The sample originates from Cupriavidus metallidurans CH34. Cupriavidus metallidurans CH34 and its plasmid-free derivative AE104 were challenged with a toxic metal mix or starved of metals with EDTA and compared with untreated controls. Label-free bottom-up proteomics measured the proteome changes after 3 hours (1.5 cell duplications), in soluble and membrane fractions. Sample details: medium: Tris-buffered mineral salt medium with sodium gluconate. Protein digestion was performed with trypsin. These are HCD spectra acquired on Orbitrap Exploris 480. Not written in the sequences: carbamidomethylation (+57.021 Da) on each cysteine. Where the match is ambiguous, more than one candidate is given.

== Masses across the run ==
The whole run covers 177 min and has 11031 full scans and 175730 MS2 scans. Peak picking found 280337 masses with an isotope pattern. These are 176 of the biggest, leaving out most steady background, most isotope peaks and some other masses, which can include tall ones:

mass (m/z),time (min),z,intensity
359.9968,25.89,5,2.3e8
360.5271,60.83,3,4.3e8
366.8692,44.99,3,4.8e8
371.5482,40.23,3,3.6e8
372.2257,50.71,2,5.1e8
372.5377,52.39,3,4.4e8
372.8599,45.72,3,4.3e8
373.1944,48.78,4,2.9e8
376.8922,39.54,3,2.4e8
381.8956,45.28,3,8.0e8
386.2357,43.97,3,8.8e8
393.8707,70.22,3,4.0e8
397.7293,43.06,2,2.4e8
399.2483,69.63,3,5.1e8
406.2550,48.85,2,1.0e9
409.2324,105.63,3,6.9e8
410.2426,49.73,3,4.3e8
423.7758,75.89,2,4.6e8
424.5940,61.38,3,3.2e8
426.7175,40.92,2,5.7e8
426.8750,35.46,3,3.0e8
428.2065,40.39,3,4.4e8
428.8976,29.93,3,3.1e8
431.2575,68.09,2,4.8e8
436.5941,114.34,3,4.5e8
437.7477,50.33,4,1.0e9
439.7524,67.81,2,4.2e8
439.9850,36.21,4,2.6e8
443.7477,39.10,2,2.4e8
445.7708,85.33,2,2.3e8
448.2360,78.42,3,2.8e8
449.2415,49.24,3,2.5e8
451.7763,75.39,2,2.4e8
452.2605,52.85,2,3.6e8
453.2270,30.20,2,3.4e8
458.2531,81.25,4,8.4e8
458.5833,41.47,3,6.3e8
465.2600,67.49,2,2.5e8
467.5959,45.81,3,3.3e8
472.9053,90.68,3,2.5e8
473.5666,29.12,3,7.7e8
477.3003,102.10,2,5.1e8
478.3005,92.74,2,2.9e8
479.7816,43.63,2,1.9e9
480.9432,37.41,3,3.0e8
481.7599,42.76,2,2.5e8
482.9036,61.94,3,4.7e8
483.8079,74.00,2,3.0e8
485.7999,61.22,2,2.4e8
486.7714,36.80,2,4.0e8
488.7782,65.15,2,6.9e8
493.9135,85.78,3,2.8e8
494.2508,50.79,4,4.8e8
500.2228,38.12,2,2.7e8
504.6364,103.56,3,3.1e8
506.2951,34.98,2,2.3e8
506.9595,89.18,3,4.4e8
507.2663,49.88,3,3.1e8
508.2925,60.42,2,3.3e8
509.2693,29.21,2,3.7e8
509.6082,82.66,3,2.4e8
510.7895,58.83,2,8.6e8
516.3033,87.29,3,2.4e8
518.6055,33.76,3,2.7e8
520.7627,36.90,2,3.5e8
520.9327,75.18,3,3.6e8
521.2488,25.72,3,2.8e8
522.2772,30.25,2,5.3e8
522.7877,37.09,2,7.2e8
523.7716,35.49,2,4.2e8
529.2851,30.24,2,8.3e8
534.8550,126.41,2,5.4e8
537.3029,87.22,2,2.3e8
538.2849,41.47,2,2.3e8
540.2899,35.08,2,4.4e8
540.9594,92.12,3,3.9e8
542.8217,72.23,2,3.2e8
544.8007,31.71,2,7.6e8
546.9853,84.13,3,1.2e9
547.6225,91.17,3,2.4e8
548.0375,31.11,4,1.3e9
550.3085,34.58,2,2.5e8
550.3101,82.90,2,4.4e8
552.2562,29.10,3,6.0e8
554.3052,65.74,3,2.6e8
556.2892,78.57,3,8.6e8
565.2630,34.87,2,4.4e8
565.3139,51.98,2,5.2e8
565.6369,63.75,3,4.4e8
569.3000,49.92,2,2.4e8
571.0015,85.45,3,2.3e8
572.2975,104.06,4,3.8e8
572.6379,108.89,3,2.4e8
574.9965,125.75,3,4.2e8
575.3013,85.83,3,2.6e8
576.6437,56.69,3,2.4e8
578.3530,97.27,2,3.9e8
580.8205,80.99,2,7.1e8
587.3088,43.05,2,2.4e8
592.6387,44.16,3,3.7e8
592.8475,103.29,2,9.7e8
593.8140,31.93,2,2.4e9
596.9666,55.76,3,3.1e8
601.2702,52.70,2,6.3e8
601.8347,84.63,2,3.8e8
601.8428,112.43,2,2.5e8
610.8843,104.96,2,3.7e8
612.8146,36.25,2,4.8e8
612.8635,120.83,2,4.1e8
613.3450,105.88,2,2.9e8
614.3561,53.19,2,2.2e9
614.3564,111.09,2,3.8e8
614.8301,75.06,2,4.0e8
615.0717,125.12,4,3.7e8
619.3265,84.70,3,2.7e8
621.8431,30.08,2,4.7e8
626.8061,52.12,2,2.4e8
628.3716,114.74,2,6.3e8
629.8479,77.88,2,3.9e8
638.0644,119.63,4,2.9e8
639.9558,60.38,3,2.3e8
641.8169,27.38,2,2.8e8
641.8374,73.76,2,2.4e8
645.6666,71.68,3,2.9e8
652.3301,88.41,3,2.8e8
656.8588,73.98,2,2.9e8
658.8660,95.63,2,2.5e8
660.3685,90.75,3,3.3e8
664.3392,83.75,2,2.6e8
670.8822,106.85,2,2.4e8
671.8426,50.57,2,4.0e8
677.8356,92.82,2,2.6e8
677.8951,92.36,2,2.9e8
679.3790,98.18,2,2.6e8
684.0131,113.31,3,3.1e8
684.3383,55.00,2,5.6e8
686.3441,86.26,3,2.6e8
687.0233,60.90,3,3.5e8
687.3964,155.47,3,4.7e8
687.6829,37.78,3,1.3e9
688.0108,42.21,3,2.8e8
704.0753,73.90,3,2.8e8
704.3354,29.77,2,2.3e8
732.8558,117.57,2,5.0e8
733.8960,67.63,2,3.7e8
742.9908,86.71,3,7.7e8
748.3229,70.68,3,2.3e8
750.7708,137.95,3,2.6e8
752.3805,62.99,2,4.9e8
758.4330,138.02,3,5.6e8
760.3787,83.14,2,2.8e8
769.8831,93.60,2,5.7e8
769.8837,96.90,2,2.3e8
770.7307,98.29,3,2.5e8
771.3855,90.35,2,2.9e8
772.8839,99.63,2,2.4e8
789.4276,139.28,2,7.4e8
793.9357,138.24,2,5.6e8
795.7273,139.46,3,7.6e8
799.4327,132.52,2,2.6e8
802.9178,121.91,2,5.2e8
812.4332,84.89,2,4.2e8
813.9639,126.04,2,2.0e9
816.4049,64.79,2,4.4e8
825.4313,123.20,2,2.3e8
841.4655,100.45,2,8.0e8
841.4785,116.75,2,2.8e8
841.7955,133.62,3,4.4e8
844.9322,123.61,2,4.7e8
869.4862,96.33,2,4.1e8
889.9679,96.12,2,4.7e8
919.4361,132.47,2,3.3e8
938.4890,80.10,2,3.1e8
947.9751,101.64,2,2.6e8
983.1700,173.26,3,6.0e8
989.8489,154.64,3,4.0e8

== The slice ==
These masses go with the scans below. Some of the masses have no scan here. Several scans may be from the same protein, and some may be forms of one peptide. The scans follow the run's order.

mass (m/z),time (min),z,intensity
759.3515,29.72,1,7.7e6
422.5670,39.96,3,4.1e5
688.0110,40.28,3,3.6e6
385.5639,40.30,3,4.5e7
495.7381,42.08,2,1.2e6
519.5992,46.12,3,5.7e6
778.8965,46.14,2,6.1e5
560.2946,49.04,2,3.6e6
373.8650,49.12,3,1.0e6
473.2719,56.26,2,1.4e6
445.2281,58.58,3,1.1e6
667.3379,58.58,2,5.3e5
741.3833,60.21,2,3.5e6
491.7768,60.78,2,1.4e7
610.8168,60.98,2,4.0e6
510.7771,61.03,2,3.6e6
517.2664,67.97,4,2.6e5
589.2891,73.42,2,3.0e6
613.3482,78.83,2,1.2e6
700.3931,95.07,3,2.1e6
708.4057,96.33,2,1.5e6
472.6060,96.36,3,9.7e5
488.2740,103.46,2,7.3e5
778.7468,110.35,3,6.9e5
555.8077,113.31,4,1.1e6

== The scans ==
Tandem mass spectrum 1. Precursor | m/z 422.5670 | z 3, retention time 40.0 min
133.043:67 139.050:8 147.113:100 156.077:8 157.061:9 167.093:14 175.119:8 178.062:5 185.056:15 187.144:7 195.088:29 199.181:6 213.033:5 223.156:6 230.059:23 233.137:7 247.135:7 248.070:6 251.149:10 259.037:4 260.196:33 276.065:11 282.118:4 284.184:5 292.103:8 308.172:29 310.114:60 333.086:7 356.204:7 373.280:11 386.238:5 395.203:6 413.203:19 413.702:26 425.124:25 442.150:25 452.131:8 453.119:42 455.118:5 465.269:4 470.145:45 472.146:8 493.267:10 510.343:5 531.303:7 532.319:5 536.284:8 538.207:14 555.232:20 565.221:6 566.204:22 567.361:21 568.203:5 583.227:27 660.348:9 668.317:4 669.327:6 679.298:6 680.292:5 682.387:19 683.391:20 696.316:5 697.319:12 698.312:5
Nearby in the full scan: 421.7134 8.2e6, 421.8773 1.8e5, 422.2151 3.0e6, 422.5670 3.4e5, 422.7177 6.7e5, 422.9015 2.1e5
Annotated peaks: y1 +R = 175.119; y4 +WLG = 531.303; y5 +E = 660.348; b3 +RAQ = 356.204; b4 +H = 493.267; b4++ = 247.135; a4 = 465.269
Sequence: RAQHLEWLGR
Confidence in the match: 0.90
Source protein: Exodeoxyribonuclease 7 large subunit (xseA, Q1LR02)

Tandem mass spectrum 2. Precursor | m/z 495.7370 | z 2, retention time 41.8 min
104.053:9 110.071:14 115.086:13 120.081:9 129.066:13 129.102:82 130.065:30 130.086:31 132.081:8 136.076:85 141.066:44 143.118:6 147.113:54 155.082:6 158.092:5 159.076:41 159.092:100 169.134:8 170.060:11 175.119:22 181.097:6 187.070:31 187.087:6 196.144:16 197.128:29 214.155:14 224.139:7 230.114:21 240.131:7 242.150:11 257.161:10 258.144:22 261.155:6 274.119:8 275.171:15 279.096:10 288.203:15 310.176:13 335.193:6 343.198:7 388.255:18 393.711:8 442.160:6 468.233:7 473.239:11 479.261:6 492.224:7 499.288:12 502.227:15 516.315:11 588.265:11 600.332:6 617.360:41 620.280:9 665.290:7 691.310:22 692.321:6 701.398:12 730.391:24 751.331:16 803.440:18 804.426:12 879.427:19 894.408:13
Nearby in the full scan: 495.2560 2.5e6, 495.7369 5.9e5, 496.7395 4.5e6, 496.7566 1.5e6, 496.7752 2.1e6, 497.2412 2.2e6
Annotated peaks: y1 +R = 175.119; y4 +AMD = 492.224; y5 +Q = 620.280; y6 +A = 691.310; b2 +DA = 187.070; y1-NH3 = 158.092; a2 = 159.076; M immonium = 104.053
Sequence: DALAQAMDR
Confidence in the match: 0.90
Source protein: Exodeoxyribonuclease 7 large subunit (xseA, Q1LR02)

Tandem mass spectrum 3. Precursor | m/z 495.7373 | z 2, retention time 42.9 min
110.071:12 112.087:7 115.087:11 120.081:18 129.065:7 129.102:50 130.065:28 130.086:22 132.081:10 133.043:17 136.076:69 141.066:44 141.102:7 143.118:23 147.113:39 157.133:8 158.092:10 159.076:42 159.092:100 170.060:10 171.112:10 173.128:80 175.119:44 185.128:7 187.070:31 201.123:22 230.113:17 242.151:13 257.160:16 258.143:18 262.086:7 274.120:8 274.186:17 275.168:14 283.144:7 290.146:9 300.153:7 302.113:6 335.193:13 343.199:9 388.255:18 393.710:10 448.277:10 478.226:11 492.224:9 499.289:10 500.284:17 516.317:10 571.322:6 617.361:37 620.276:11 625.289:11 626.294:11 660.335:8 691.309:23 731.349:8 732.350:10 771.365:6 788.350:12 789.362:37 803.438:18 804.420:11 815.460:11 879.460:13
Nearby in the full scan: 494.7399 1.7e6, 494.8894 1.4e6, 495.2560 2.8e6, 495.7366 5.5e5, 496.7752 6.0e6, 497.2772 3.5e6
Same precursor as scan 2. The peaks in common include scan 2's b2, y1, y4, y5 and y6.
Annotated peaks: y1 +R = 175.119; y2 +D = 290.146; y4 +AM = 492.224; y5 +Q = 620.276; y6 +A = 691.309; b2 +DA = 187.070; b3 +L = 300.153; y1-NH3 = 158.092; a2 = 159.076; R-NH3 immonium = 112.087
Sequence: DALAQAMDR
Confidence in the match: 0.99
Source protein: Exodeoxyribonuclease 7 large subunit (xseA, Q1LR02)

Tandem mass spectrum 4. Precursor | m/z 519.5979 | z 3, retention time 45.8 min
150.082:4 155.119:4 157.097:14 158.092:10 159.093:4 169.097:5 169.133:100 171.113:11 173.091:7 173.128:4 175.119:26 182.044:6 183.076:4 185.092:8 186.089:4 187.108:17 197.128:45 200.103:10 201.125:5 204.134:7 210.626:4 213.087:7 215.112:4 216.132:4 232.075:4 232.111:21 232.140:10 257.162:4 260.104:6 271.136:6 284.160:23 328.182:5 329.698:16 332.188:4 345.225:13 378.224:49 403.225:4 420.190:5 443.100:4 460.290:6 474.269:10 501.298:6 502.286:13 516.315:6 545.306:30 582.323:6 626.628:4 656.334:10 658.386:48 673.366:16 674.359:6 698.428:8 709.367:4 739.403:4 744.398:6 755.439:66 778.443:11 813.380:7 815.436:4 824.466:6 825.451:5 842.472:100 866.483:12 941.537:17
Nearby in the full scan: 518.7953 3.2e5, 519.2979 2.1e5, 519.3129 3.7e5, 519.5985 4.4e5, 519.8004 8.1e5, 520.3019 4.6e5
Annotated peaks: y1 +R = 175.119; y2 +G = 232.140; y3 +L = 345.225; y4 +E = 474.269; y5 +A = 545.306; y6 +Q = 673.366; y7 +A = 744.398; y8 +A = 815.436; b2 +AC = 232.075; y1-NH3 = 158.092; y2-NH3 = 215.112; y6-NH3 = 656.334; y6-H2O++ = 328.182
Sequence: ACKPDIGAAQAELGR
Confidence in the match: 0.99
Source protein: Exodeoxyribonuclease 7 large subunit (xseA, Q1LR02)

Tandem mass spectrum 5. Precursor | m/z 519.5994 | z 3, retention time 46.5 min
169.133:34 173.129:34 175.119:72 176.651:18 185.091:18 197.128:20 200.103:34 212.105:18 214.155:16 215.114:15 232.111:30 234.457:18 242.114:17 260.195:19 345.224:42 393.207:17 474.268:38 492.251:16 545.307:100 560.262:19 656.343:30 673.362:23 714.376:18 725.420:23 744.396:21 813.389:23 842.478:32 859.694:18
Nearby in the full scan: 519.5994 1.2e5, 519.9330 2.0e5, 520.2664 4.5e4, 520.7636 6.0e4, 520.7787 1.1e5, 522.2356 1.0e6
Same precursor as scan 4. The peaks in common include that scan's y1, y3, y4, y5, y6 and y7.
Annotated peaks: y1 +R = 175.119; y3 +LG = 345.224; y4 +E = 474.268; y5 +A = 545.307; y6 +Q = 673.362; y7 +A = 744.396; b8 = 813.389; y2-NH3 = 215.114; y6-NH3 = 656.343; internal AQ = 200.103
Sequence: ACKPDIGAAQAELGR
Confidence in the match: 0.90
Source protein: Exodeoxyribonuclease 7 large subunit (xseA, Q1LR02)

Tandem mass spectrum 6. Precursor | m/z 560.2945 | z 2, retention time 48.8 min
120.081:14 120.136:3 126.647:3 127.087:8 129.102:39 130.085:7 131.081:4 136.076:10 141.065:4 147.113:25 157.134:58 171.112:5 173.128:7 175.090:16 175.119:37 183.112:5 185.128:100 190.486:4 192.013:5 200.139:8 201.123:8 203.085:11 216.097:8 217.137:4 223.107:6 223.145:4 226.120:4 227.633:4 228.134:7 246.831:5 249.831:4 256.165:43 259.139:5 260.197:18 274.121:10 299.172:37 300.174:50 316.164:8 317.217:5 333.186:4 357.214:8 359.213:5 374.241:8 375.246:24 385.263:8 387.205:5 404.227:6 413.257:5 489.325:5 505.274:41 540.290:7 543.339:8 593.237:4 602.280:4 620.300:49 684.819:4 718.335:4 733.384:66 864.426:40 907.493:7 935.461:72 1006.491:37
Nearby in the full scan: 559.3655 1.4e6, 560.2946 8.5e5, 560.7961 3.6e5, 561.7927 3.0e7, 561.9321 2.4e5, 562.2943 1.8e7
Annotated peaks: y1 +R = 175.119; y3 +SA = 333.186; y4 +A = 404.227; y5 +T = 505.274; y6 +D = 620.300; y7 +L = 733.384; y8 +M = 864.426; y9 +A = 935.461; y10 +A = 1006.491; b2 +IA = 185.128; b3 +A = 256.165; b4 +M = 387.205; y3-NH3 = 316.164; a2 = 157.134; a4 = 359.213; internal AM-CO = 175.090; internal AM = 203.085; internal AAM = 274.121
Sequence: IAAMLDTASAR
Confidence in the match: 0.99
Source protein: Exodeoxyribonuclease 7 large subunit (xseA, Q1LR02)

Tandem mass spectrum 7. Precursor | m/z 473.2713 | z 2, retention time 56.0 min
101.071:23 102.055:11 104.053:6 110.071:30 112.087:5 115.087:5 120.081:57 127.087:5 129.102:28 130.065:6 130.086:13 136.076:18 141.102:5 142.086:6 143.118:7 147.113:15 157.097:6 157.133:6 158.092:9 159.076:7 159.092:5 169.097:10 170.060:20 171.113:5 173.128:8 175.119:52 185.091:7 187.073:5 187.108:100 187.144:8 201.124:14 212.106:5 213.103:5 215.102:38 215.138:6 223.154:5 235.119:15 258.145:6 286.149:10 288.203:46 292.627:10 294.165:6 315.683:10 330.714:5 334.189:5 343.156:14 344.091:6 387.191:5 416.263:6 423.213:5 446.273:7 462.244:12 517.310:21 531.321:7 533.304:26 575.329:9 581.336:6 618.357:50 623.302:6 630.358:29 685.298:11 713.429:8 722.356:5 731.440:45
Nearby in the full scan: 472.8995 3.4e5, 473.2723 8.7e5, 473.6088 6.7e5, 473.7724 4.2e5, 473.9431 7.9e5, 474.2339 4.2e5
Annotated peaks: y1 +R = 175.119; y3 +LQ = 416.263; y4 +T = 517.310; y5 +T = 618.357; y6 +L = 731.440; b2 +DV = 215.102; y1-NH3 = 158.092; y2-NH3 = 286.149; y6-H2O = 713.429; a2 = 187.108; Q immonium = 101.071; R-NH3 immonium = 112.087
Sequence: DVLTTLQR
Confidence in the match: 0.99
Source protein: Exodeoxyribonuclease 7 large subunit (xseA, Q1LR02)

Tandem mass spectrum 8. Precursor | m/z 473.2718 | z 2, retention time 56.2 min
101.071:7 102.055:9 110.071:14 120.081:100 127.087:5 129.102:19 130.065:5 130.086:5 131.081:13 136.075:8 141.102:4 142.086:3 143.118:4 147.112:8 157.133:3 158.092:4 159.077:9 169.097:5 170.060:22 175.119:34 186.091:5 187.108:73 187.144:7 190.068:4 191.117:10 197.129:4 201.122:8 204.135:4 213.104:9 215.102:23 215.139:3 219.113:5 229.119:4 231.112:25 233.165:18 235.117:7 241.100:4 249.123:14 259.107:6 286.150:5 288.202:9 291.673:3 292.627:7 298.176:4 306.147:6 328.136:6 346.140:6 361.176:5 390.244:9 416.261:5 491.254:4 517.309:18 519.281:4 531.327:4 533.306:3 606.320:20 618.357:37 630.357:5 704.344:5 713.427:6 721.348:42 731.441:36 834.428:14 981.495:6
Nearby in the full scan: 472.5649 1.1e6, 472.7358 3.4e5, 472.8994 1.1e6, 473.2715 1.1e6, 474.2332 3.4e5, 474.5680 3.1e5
The same precursor as scan 7 and at about the same time. The peaks in common include scan 7's b2, y1, y3, y4, y5 and y6.
Annotated peaks: y1 +R = 175.119; y3 +LQ = 416.261; y4 +T = 517.309; y5 +T = 618.357; y6 +L = 731.441; b2 +DV = 215.102; y1-NH3 = 158.092; y2-NH3 = 286.150; y6-H2O = 713.427; a2 = 187.108; Q immonium = 101.071
Sequence: DVLTTLQR
Confidence in the match: 0.99
Source protein: Exodeoxyribonuclease 7 large subunit (xseA, Q1LR02)
Likely interfering peptide: EFSAFIDSESKR [z=3] - y3 = 390.244; y5 = 606.320; y6 = 721.348; y7 = 834.428; y8 = 981.495

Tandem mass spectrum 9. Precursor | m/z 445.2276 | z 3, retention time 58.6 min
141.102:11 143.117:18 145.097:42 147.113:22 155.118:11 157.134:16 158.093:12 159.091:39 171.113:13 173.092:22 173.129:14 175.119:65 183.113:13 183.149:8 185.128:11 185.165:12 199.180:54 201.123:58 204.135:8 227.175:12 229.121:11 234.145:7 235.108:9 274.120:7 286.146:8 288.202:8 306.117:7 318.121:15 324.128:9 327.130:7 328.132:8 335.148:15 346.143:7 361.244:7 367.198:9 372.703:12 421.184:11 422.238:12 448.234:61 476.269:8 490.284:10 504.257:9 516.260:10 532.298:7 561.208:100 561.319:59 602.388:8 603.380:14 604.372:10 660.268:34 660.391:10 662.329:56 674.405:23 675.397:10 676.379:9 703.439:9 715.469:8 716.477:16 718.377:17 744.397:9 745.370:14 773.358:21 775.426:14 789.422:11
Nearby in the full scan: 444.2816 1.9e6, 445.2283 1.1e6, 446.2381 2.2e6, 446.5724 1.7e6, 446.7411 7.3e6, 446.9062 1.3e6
Annotated peaks: y1 +R = 175.119; y2 +C = 335.148; y3 +L = 448.234; y4 +I = 561.319; y5 +L = 674.405; b2 +RE = 286.146; b4 +CD = 561.208; b5 +V = 660.268; b6 +L = 773.358; y1-NH3 = 158.093; y2-NH3 = 318.121; y8-NH3++ = 516.260
Sequence: RECDVLILCR
Confidence in the match: 0.99
Source protein: Exodeoxyribonuclease 7 large subunit (xseA, Q1LR02)

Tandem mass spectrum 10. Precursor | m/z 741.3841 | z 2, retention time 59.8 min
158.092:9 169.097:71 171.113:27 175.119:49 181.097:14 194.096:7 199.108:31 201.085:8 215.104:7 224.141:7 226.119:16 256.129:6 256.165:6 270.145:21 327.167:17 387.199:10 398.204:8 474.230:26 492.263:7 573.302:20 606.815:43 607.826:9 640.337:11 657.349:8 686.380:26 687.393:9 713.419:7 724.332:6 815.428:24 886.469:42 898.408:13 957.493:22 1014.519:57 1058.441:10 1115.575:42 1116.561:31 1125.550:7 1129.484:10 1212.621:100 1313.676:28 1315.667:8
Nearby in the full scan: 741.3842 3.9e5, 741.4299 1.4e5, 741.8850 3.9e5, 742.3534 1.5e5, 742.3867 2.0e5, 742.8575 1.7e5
Annotated peaks: y1 +R = 175.119; y3 +PD = 387.199; y4 +S = 474.230; y5 +V = 573.302; y6 +L = 686.380; y7 +E = 815.428; y8 +A = 886.469; y9 +A = 957.493; y10 +G = 1014.519; y11 +T = 1115.575; y12 +P = 1212.621; y12++ = 606.815; y13 +T = 1313.676; y13++ = 657.349; b2 +AP = 169.097; b3 +T = 270.145; y1-NH3 = 158.092; internal PT-CO = 171.113; internal PT-H2O = 181.097; internal PT = 199.108; internal AE = 201.085; internal PTG = 256.129; internal PTGA = 327.167; internal PTGAA = 398.204
Sequence: APTPTGAAELVSPDR
Confidence in the match: 0.99
Source protein: Exodeoxyribonuclease 7 large subunit (xseA, Q1LR02)

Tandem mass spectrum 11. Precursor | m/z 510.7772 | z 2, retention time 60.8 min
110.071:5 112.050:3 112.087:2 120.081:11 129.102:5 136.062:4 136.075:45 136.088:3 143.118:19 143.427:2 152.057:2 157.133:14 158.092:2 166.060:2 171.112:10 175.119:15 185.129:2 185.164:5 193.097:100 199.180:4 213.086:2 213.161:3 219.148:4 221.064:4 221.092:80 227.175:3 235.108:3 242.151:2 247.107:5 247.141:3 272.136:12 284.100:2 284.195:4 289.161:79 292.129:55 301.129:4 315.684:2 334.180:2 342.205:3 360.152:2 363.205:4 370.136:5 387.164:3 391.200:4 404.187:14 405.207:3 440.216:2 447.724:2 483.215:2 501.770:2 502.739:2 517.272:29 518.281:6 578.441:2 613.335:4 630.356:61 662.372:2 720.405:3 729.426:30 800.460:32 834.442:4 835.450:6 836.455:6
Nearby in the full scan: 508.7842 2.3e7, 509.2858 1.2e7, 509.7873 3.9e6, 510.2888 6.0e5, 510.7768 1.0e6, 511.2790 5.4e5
Annotated peaks: y1 +R = 175.119; y2 +N = 289.161; y3 +D = 404.187; y4 +L = 517.272; y5 +L = 630.356; y5++ = 315.684; y6 +V = 729.426; y7 +A = 800.460; b2 +GY = 221.092; b3 +A = 292.129; b4 +V = 391.200; y1-NH3 = 158.092; y2-NH3 = 272.136; y3-NH3 = 387.164; y5-NH3 = 613.335; a2 = 193.097; a4 = 363.205; precursor-H2O++ = 501.770; internal AV-CO = 143.118; internal AV = 171.112; internal VL-CO = 185.164; internal LL-CO = 199.180; internal VL = 213.161; internal LL = 227.175; internal YA = 235.108; internal AVL = 284.195; internal LLD = 342.205; R-NH3 immonium = 112.087; Y immonium = 136.075
Sequence: GYAVLLDNR
Confidence in the match: 0.99
Source protein: Exodeoxyribonuclease 7 large subunit (xseA, Q1LR02)

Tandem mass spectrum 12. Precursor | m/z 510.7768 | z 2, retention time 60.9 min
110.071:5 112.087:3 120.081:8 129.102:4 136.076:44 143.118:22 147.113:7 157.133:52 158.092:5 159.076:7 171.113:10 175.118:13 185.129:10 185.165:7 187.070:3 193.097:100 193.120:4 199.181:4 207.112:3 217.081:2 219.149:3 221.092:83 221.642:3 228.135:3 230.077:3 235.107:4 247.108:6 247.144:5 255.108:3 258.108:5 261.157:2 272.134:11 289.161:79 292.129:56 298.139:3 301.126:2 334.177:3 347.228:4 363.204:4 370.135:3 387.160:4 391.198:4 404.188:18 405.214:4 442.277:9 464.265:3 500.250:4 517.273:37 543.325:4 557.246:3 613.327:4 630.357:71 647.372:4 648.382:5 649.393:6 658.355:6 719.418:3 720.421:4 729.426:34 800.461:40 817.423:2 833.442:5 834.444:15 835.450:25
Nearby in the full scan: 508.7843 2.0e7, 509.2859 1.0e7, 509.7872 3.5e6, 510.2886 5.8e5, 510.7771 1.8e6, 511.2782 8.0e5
Same precursor as scan 11 and at about the same time. The peaks in common include scan 11's b4, y1, y2, y3, y4, y5, y6 and y7.
Annotated peaks: y1 +R = 175.118; y2 +N = 289.161; y3 +D = 404.188; y4 +L = 517.273; y5 +L = 630.357; y6 +V = 729.426; y7 +A = 800.461; b2 +GY = 221.092; b3 +A = 292.129; b4 +V = 391.198; y1-NH3 = 158.092; y2-NH3 = 272.134; y3-NH3 = 387.160; y4-NH3 = 500.250; y5-NH3 = 613.327; a2 = 193.097; a4 = 363.204; internal AV-CO = 143.118; internal AV = 171.113; internal YA-CO = 207.112; internal DN = 230.077; internal YA = 235.107; internal YAV = 334.177; R-NH3 immonium = 112.087; Y immonium = 136.076
Sequence: GYAVLLDNR
Confidence in the match: 0.99
Source protein: Exodeoxyribonuclease 7 large subunit (xseA, Q1LR02)

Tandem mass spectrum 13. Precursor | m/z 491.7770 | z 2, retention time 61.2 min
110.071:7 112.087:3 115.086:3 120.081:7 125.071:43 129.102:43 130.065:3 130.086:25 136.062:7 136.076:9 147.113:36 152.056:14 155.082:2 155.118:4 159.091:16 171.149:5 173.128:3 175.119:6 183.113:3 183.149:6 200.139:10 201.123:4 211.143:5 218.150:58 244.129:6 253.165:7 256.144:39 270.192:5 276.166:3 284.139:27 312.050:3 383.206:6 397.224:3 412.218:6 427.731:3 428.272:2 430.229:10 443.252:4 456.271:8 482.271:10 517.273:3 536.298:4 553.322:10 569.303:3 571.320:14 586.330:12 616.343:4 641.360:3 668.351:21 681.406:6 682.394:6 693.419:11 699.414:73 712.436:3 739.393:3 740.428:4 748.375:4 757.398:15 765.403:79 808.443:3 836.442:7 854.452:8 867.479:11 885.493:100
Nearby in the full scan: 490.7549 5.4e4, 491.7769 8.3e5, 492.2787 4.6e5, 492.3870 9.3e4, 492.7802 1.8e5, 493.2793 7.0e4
Annotated peaks: -
Sequence: unidentified

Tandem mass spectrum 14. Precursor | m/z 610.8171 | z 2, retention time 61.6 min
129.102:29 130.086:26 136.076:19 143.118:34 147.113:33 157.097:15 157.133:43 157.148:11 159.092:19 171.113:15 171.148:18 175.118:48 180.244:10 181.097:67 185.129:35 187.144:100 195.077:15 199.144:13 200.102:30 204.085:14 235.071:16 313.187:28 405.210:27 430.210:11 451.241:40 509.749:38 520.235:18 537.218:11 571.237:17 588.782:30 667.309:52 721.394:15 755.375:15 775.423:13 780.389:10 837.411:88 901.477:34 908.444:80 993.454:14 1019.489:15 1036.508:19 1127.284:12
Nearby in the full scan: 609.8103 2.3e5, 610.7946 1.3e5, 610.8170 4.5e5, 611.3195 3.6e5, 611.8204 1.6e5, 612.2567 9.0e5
Annotated peaks: y1 +R = 175.118; y3 +TE = 405.210; y4 +D = 520.235; y5 +F = 667.309; y6 +L = 780.389; y7 +G = 837.411; y8 +A = 908.444; y9 +Q = 1036.508; b2 +LA = 185.129; b3 +Q = 313.187; y9-NH3 = 1019.489; y9-H2O++ = 509.749; a2 = 157.133; internal GL-CO = 143.118; internal GL = 171.113; internal AQ = 200.102
Sequence: LAQAGLFDTER
Confidence in the match: 0.99
Source protein: Exodeoxyribonuclease 7 large subunit (xseA, Q1LR02)

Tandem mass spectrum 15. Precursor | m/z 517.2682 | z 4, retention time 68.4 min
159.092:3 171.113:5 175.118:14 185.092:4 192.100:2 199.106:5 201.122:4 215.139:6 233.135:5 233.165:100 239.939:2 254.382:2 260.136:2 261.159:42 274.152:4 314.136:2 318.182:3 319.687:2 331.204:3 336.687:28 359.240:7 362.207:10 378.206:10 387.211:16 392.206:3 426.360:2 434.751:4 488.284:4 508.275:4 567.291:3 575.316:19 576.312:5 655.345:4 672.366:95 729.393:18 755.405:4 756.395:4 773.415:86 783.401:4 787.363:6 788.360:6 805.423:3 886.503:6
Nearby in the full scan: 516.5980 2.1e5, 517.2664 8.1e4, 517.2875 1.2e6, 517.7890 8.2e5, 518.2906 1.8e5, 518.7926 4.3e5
Annotated peaks: -
Sequence: no reliable match
Some peaks fit a peptide that may have been co-isolated: FITPSELAR [z=2] - y1 = 175.118; b2 = 261.159; y3 = 359.240; b3 = 362.207; y4 = 488.284; y5 = 575.316; y6 = 672.366; y7 = 773.415; y8 = 886.503

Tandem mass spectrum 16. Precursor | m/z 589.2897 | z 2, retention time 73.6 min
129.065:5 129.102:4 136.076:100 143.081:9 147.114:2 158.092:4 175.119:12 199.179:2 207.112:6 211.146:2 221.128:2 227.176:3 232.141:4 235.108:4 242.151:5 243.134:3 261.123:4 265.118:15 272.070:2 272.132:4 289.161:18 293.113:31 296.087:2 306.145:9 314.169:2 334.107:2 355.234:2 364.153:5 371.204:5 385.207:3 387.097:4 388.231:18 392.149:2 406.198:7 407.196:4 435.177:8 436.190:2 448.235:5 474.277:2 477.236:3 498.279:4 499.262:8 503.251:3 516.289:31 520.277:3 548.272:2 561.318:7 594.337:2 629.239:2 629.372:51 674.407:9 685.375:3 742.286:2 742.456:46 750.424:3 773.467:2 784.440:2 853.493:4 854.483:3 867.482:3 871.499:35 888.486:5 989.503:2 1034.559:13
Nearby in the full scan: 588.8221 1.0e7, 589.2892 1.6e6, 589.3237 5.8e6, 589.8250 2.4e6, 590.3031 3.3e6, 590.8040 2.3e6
Compared with scan 9, this peptide measures about 156.10 Da lighter. Recurring here: scan 9's y1, y3, y4 and y5.
Annotated peaks: y1 +R = 175.119; y3 +LC = 448.235; y4 +I = 561.318; y5 +L = 674.407; y6 +V = 773.467; y7 +D = 888.486; y1-NH3 = 158.092; b2-H2O = 272.070; b3-H2O = 387.097
Sequence: ECDVLILCR
Confidence in the match: 0.90
Source protein: Exodeoxyribonuclease 7 large subunit (xseA, Q1LR02)
Likely interfering peptide: AAYELLQVGGR [z=2] - b2 = 143.081; y2 = 232.141; y3 = 289.161; b3 = 306.145; y4 = 388.231; y5 = 516.289; b5 = 548.272; y6 = 629.372; y7 = 742.456; y8 = 871.499; y9 = 1034.559

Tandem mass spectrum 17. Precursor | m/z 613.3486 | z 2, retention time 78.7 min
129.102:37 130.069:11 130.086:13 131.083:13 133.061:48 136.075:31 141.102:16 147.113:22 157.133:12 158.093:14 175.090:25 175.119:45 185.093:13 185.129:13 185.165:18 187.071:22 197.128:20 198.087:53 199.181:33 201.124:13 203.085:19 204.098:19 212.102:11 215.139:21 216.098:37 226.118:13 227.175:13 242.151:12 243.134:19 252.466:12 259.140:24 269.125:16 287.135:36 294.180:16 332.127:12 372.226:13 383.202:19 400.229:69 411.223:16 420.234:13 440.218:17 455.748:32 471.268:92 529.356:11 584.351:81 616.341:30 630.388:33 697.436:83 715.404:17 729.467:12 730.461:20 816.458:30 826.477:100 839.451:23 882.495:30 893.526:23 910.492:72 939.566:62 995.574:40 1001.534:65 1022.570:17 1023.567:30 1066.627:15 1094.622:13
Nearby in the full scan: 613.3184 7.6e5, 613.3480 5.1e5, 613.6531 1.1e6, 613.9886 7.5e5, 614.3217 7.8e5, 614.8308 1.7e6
Annotated peaks: y1 +R = 175.119; y3 +PQ = 400.229; y4 +A = 471.268; y5 +L = 584.351; y6 +L = 697.436; y8 +LE = 939.566; b3 +ASG = 216.098; b4 +A = 287.135; y1-NH3 = 158.093; y3-NH3 = 383.202; b3-H2O = 198.087; b4-H2O = 269.125; a2 = 131.083; a4 = 259.140; internal GAL = 242.151
Sequence: ASGALELLAPQR
Confidence in the match: 0.99
Source protein: Exodeoxyribonuclease 7 large subunit (xseA, Q1LR02)

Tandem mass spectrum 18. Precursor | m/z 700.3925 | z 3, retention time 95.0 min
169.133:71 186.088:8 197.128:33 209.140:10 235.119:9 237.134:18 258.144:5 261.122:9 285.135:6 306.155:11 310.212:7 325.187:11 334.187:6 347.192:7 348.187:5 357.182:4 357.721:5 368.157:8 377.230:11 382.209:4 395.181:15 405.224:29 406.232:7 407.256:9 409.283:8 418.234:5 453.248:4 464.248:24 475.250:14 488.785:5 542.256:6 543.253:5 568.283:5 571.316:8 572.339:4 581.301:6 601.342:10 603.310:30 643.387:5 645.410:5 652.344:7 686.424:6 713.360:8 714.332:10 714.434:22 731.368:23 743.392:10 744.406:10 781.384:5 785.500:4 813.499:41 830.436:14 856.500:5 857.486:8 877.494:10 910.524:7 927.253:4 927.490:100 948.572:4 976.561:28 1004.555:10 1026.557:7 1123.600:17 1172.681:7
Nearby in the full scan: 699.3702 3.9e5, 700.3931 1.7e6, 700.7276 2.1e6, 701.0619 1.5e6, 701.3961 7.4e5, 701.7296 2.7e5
Annotated peaks: y3 +AEK = 347.192; y4 +A = 418.234; y5 +G = 475.250; y7 +GA = 603.310; y8 +Q = 731.368; y9 +V = 830.436; y10 +P = 927.490; y10++ = 464.248; y11 +V = 1026.557; y12 +P = 1123.600; b3 +APH = 306.155; b4 +V = 405.224; b6 +PV = 601.342; b7 +I = 714.434; b7++ = 357.721; b8 +V = 813.499; b8++ = 407.256; b9 +Y = 976.561; b9++ = 488.785; b11 +PV = 1172.681; y2-H2O = 258.144; y8-H2O = 713.360; y8-H2O++ = 357.182; a4 = 377.230; a8 = 785.500; a9 = 948.572; internal VP-CO = 169.133; internal QG = 186.088; internal VP = 197.128; internal HV-CO = 209.140; internal PH = 235.119; internal HV = 237.134; internal YP = 261.122; internal PVI = 310.212; internal PVQ = 325.187; internal PHV = 334.187; internal PVQG = 382.209; internal VPVI = 409.283; internal PVQGA = 453.248
Sequence: APHVPVIVYPVPVQGAGAAEK
Confidence in the match: 0.99
Source protein: Exodeoxyribonuclease 7 large subunit (xseA, Q1LR02)

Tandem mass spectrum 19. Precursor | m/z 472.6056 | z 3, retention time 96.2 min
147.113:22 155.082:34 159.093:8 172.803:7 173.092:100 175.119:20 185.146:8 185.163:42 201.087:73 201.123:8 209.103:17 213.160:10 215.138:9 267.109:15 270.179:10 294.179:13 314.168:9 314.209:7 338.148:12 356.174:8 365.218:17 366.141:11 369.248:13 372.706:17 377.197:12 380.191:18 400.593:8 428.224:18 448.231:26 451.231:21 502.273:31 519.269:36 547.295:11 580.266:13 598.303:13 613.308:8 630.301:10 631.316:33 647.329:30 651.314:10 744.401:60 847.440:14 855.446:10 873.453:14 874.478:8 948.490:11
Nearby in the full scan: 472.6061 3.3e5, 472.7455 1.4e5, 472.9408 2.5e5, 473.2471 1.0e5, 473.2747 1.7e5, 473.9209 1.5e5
Annotated peaks: y1 +R = 175.119; y3 +AM = 377.197; y4 +A = 448.231; y5 +A = 519.269; y6 +Q = 647.329; y8 +SL = 847.440; y9 +T = 948.490; b2 +VI = 213.160; b3 +G = 270.179; b4 +V = 369.248; y6-NH3 = 630.301; a2 = 185.163
Sequence: VIGVVTSLQAAAMR
Confidence in the match: 0.99
Source protein: Exodeoxyribonuclease 7 large subunit (xseA, Q1LR02)

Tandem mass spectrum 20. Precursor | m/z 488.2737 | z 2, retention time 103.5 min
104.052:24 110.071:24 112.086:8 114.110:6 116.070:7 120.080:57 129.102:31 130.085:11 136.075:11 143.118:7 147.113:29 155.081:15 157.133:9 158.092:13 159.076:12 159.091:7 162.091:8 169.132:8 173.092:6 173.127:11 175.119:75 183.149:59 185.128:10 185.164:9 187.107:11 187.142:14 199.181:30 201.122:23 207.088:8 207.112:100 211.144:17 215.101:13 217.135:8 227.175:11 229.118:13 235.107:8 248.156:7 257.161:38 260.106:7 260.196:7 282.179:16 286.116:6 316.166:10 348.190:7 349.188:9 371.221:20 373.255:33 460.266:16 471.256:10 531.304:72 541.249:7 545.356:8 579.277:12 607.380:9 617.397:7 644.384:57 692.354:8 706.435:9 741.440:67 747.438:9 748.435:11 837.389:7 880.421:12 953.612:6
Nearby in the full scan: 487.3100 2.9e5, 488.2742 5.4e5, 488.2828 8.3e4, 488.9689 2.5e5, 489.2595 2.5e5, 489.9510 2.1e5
Annotated peaks: y1 +R = 175.119; y3 +WV = 460.266; y4 +A = 531.304; y5 +L = 644.384; y6 +P = 741.440; y6++ = 371.221; b2 +SF = 235.107; y1-NH3 = 158.092; y2-NH3 = 257.161; a2 = 207.112; internal LA-CO = 157.133; internal PL-CO = 183.149; internal LA = 185.128; internal PL = 211.144; internal PLA = 282.179; R-NH3 immonium = 112.086; F immonium = 120.080; W immonium = 159.091
Sequence: SFPLAWVR
Confidence in the match: 0.85
Source protein: Exodeoxyribonuclease 7 large subunit (xseA, Q1LR02)

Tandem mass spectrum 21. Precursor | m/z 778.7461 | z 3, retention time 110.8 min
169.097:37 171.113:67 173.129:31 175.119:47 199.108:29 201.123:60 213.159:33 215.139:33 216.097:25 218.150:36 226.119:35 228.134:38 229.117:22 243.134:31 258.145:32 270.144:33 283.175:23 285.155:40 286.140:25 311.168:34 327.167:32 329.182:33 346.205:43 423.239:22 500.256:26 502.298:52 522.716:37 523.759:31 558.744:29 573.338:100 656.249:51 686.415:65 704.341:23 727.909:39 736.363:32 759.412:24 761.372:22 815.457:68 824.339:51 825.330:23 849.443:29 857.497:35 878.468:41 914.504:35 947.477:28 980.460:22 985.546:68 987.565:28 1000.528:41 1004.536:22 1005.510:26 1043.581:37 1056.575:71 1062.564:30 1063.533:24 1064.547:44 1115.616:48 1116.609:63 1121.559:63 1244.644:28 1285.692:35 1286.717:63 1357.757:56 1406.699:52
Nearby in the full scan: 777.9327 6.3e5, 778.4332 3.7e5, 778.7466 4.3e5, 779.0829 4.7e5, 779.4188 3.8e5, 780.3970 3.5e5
Annotated peaks: y2 +AK = 218.150; y3 +Q = 346.205; y5 +GV = 502.298; y6 +A = 573.338; y7 +I = 686.415; y8 +E = 815.457; y10 +DI = 1043.581; b3 +AGS = 216.097; b4 +I = 329.182; b9 = 878.468; b11 +AD = 1064.547; b12 +G = 1121.559; b15 +VAD = 1406.699; y2-NH3 = 201.123; b4-H2O = 311.168; b11-H2O++ = 523.759; internal GVA = 228.134; internal GSI = 258.145; internal GVQ = 285.155; internal VAD = 286.140
Sequence: AGSIVEAHLADGVADIEIAGVQAK
Confidence in the match: 0.99
Source protein: Exodeoxyribonuclease 7 large subunit (xseA, Q1LR02)

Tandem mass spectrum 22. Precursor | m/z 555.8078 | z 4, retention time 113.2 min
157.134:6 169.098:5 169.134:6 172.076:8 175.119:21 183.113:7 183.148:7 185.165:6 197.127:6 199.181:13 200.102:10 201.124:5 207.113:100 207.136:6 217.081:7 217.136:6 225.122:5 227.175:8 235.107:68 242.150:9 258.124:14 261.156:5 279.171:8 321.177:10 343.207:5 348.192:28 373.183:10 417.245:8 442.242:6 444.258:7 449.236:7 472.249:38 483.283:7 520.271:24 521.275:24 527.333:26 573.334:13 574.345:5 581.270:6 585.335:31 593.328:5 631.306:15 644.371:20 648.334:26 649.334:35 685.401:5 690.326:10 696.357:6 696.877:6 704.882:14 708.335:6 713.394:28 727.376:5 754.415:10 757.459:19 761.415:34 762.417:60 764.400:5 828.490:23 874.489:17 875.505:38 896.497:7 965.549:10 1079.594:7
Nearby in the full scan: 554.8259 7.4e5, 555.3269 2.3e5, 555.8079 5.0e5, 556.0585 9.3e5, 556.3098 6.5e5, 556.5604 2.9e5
Annotated peaks: y1 +R = 175.119; y3 +LE = 417.245; y5 +GV = 573.334; y6 +A = 644.371; y7 +I = 757.459; y8 +A = 828.490; y9 +H = 965.549; y9++ = 483.283; y10 +N = 1079.594; y13++ +SEL = 704.882; y14++ +V = 754.415; b3 +TRD = 373.183; b4 +V = 472.249; b5 +I = 585.335; b6 +Q = 713.394; b6-H2O++ = 348.192; a4 = 444.258; a6 = 685.401; internal IAG = 242.150
Sequence: TRDVIQVSELNHAIAGVLER
Confidence in the match: 0.99
Source protein: Exodeoxyribonuclease 7 large subunit (xseA, Q1LR02)

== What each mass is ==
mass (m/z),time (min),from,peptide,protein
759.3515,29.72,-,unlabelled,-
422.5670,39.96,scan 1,RAQHLEWLGR,xseA
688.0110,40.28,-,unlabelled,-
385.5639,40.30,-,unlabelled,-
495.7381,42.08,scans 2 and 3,DALAQAMDR,xseA
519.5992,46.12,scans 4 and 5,ACKPDIGAAQAELGR,xseA
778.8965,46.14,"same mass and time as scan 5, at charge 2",ACKPDIGAAQAELGR,xseA
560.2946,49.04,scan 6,IAAMLDTASAR,xseA
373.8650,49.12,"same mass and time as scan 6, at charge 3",IAAMLDTASAR,xseA
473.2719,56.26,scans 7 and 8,DVLTTLQR,xseA
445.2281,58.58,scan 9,RECDVLILCR,xseA
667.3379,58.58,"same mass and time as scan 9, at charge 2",RECDVLILCR,xseA
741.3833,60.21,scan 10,APTPTGAAELVSPDR,xseA
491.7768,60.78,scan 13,unlabelled,-
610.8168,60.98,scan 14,LAQAGLFDTER,xseA
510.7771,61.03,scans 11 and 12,GYAVLLDNR,xseA
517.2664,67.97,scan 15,unlabelled,-
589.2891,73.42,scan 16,ECDVLILCR,xseA
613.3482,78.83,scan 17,ASGALELLAPQR,xseA
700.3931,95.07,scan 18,APHVPVIVYPVPVQGAGAAEK,xseA
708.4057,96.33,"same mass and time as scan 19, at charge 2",VIGVVTSLQAAAMR,xseA
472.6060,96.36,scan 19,VIGVVTSLQAAAMR,xseA
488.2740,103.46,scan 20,SFPLAWVR,xseA
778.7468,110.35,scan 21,AGSIVEAHLADGVADIEIAGVQAK,xseA
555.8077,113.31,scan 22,TRDVIQVSELNHAIAGVLER,xseA

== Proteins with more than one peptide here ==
- Scans 1, 2, 3, 4, 5, 6, 7, 8, 9, 10, 11, 12, 14, 16, 17, 18, 19, 20, 21 and 22: 16 peptides of Exodeoxyribonuclease 7 large subunit (xseA, Q1LR02). These scans cover residues 39-66, 154-164, 174-195, 197-238, 286-300, 312-320, 325-334, 381-395, 418-429, 434-442 and 454-477 of its 481 residues.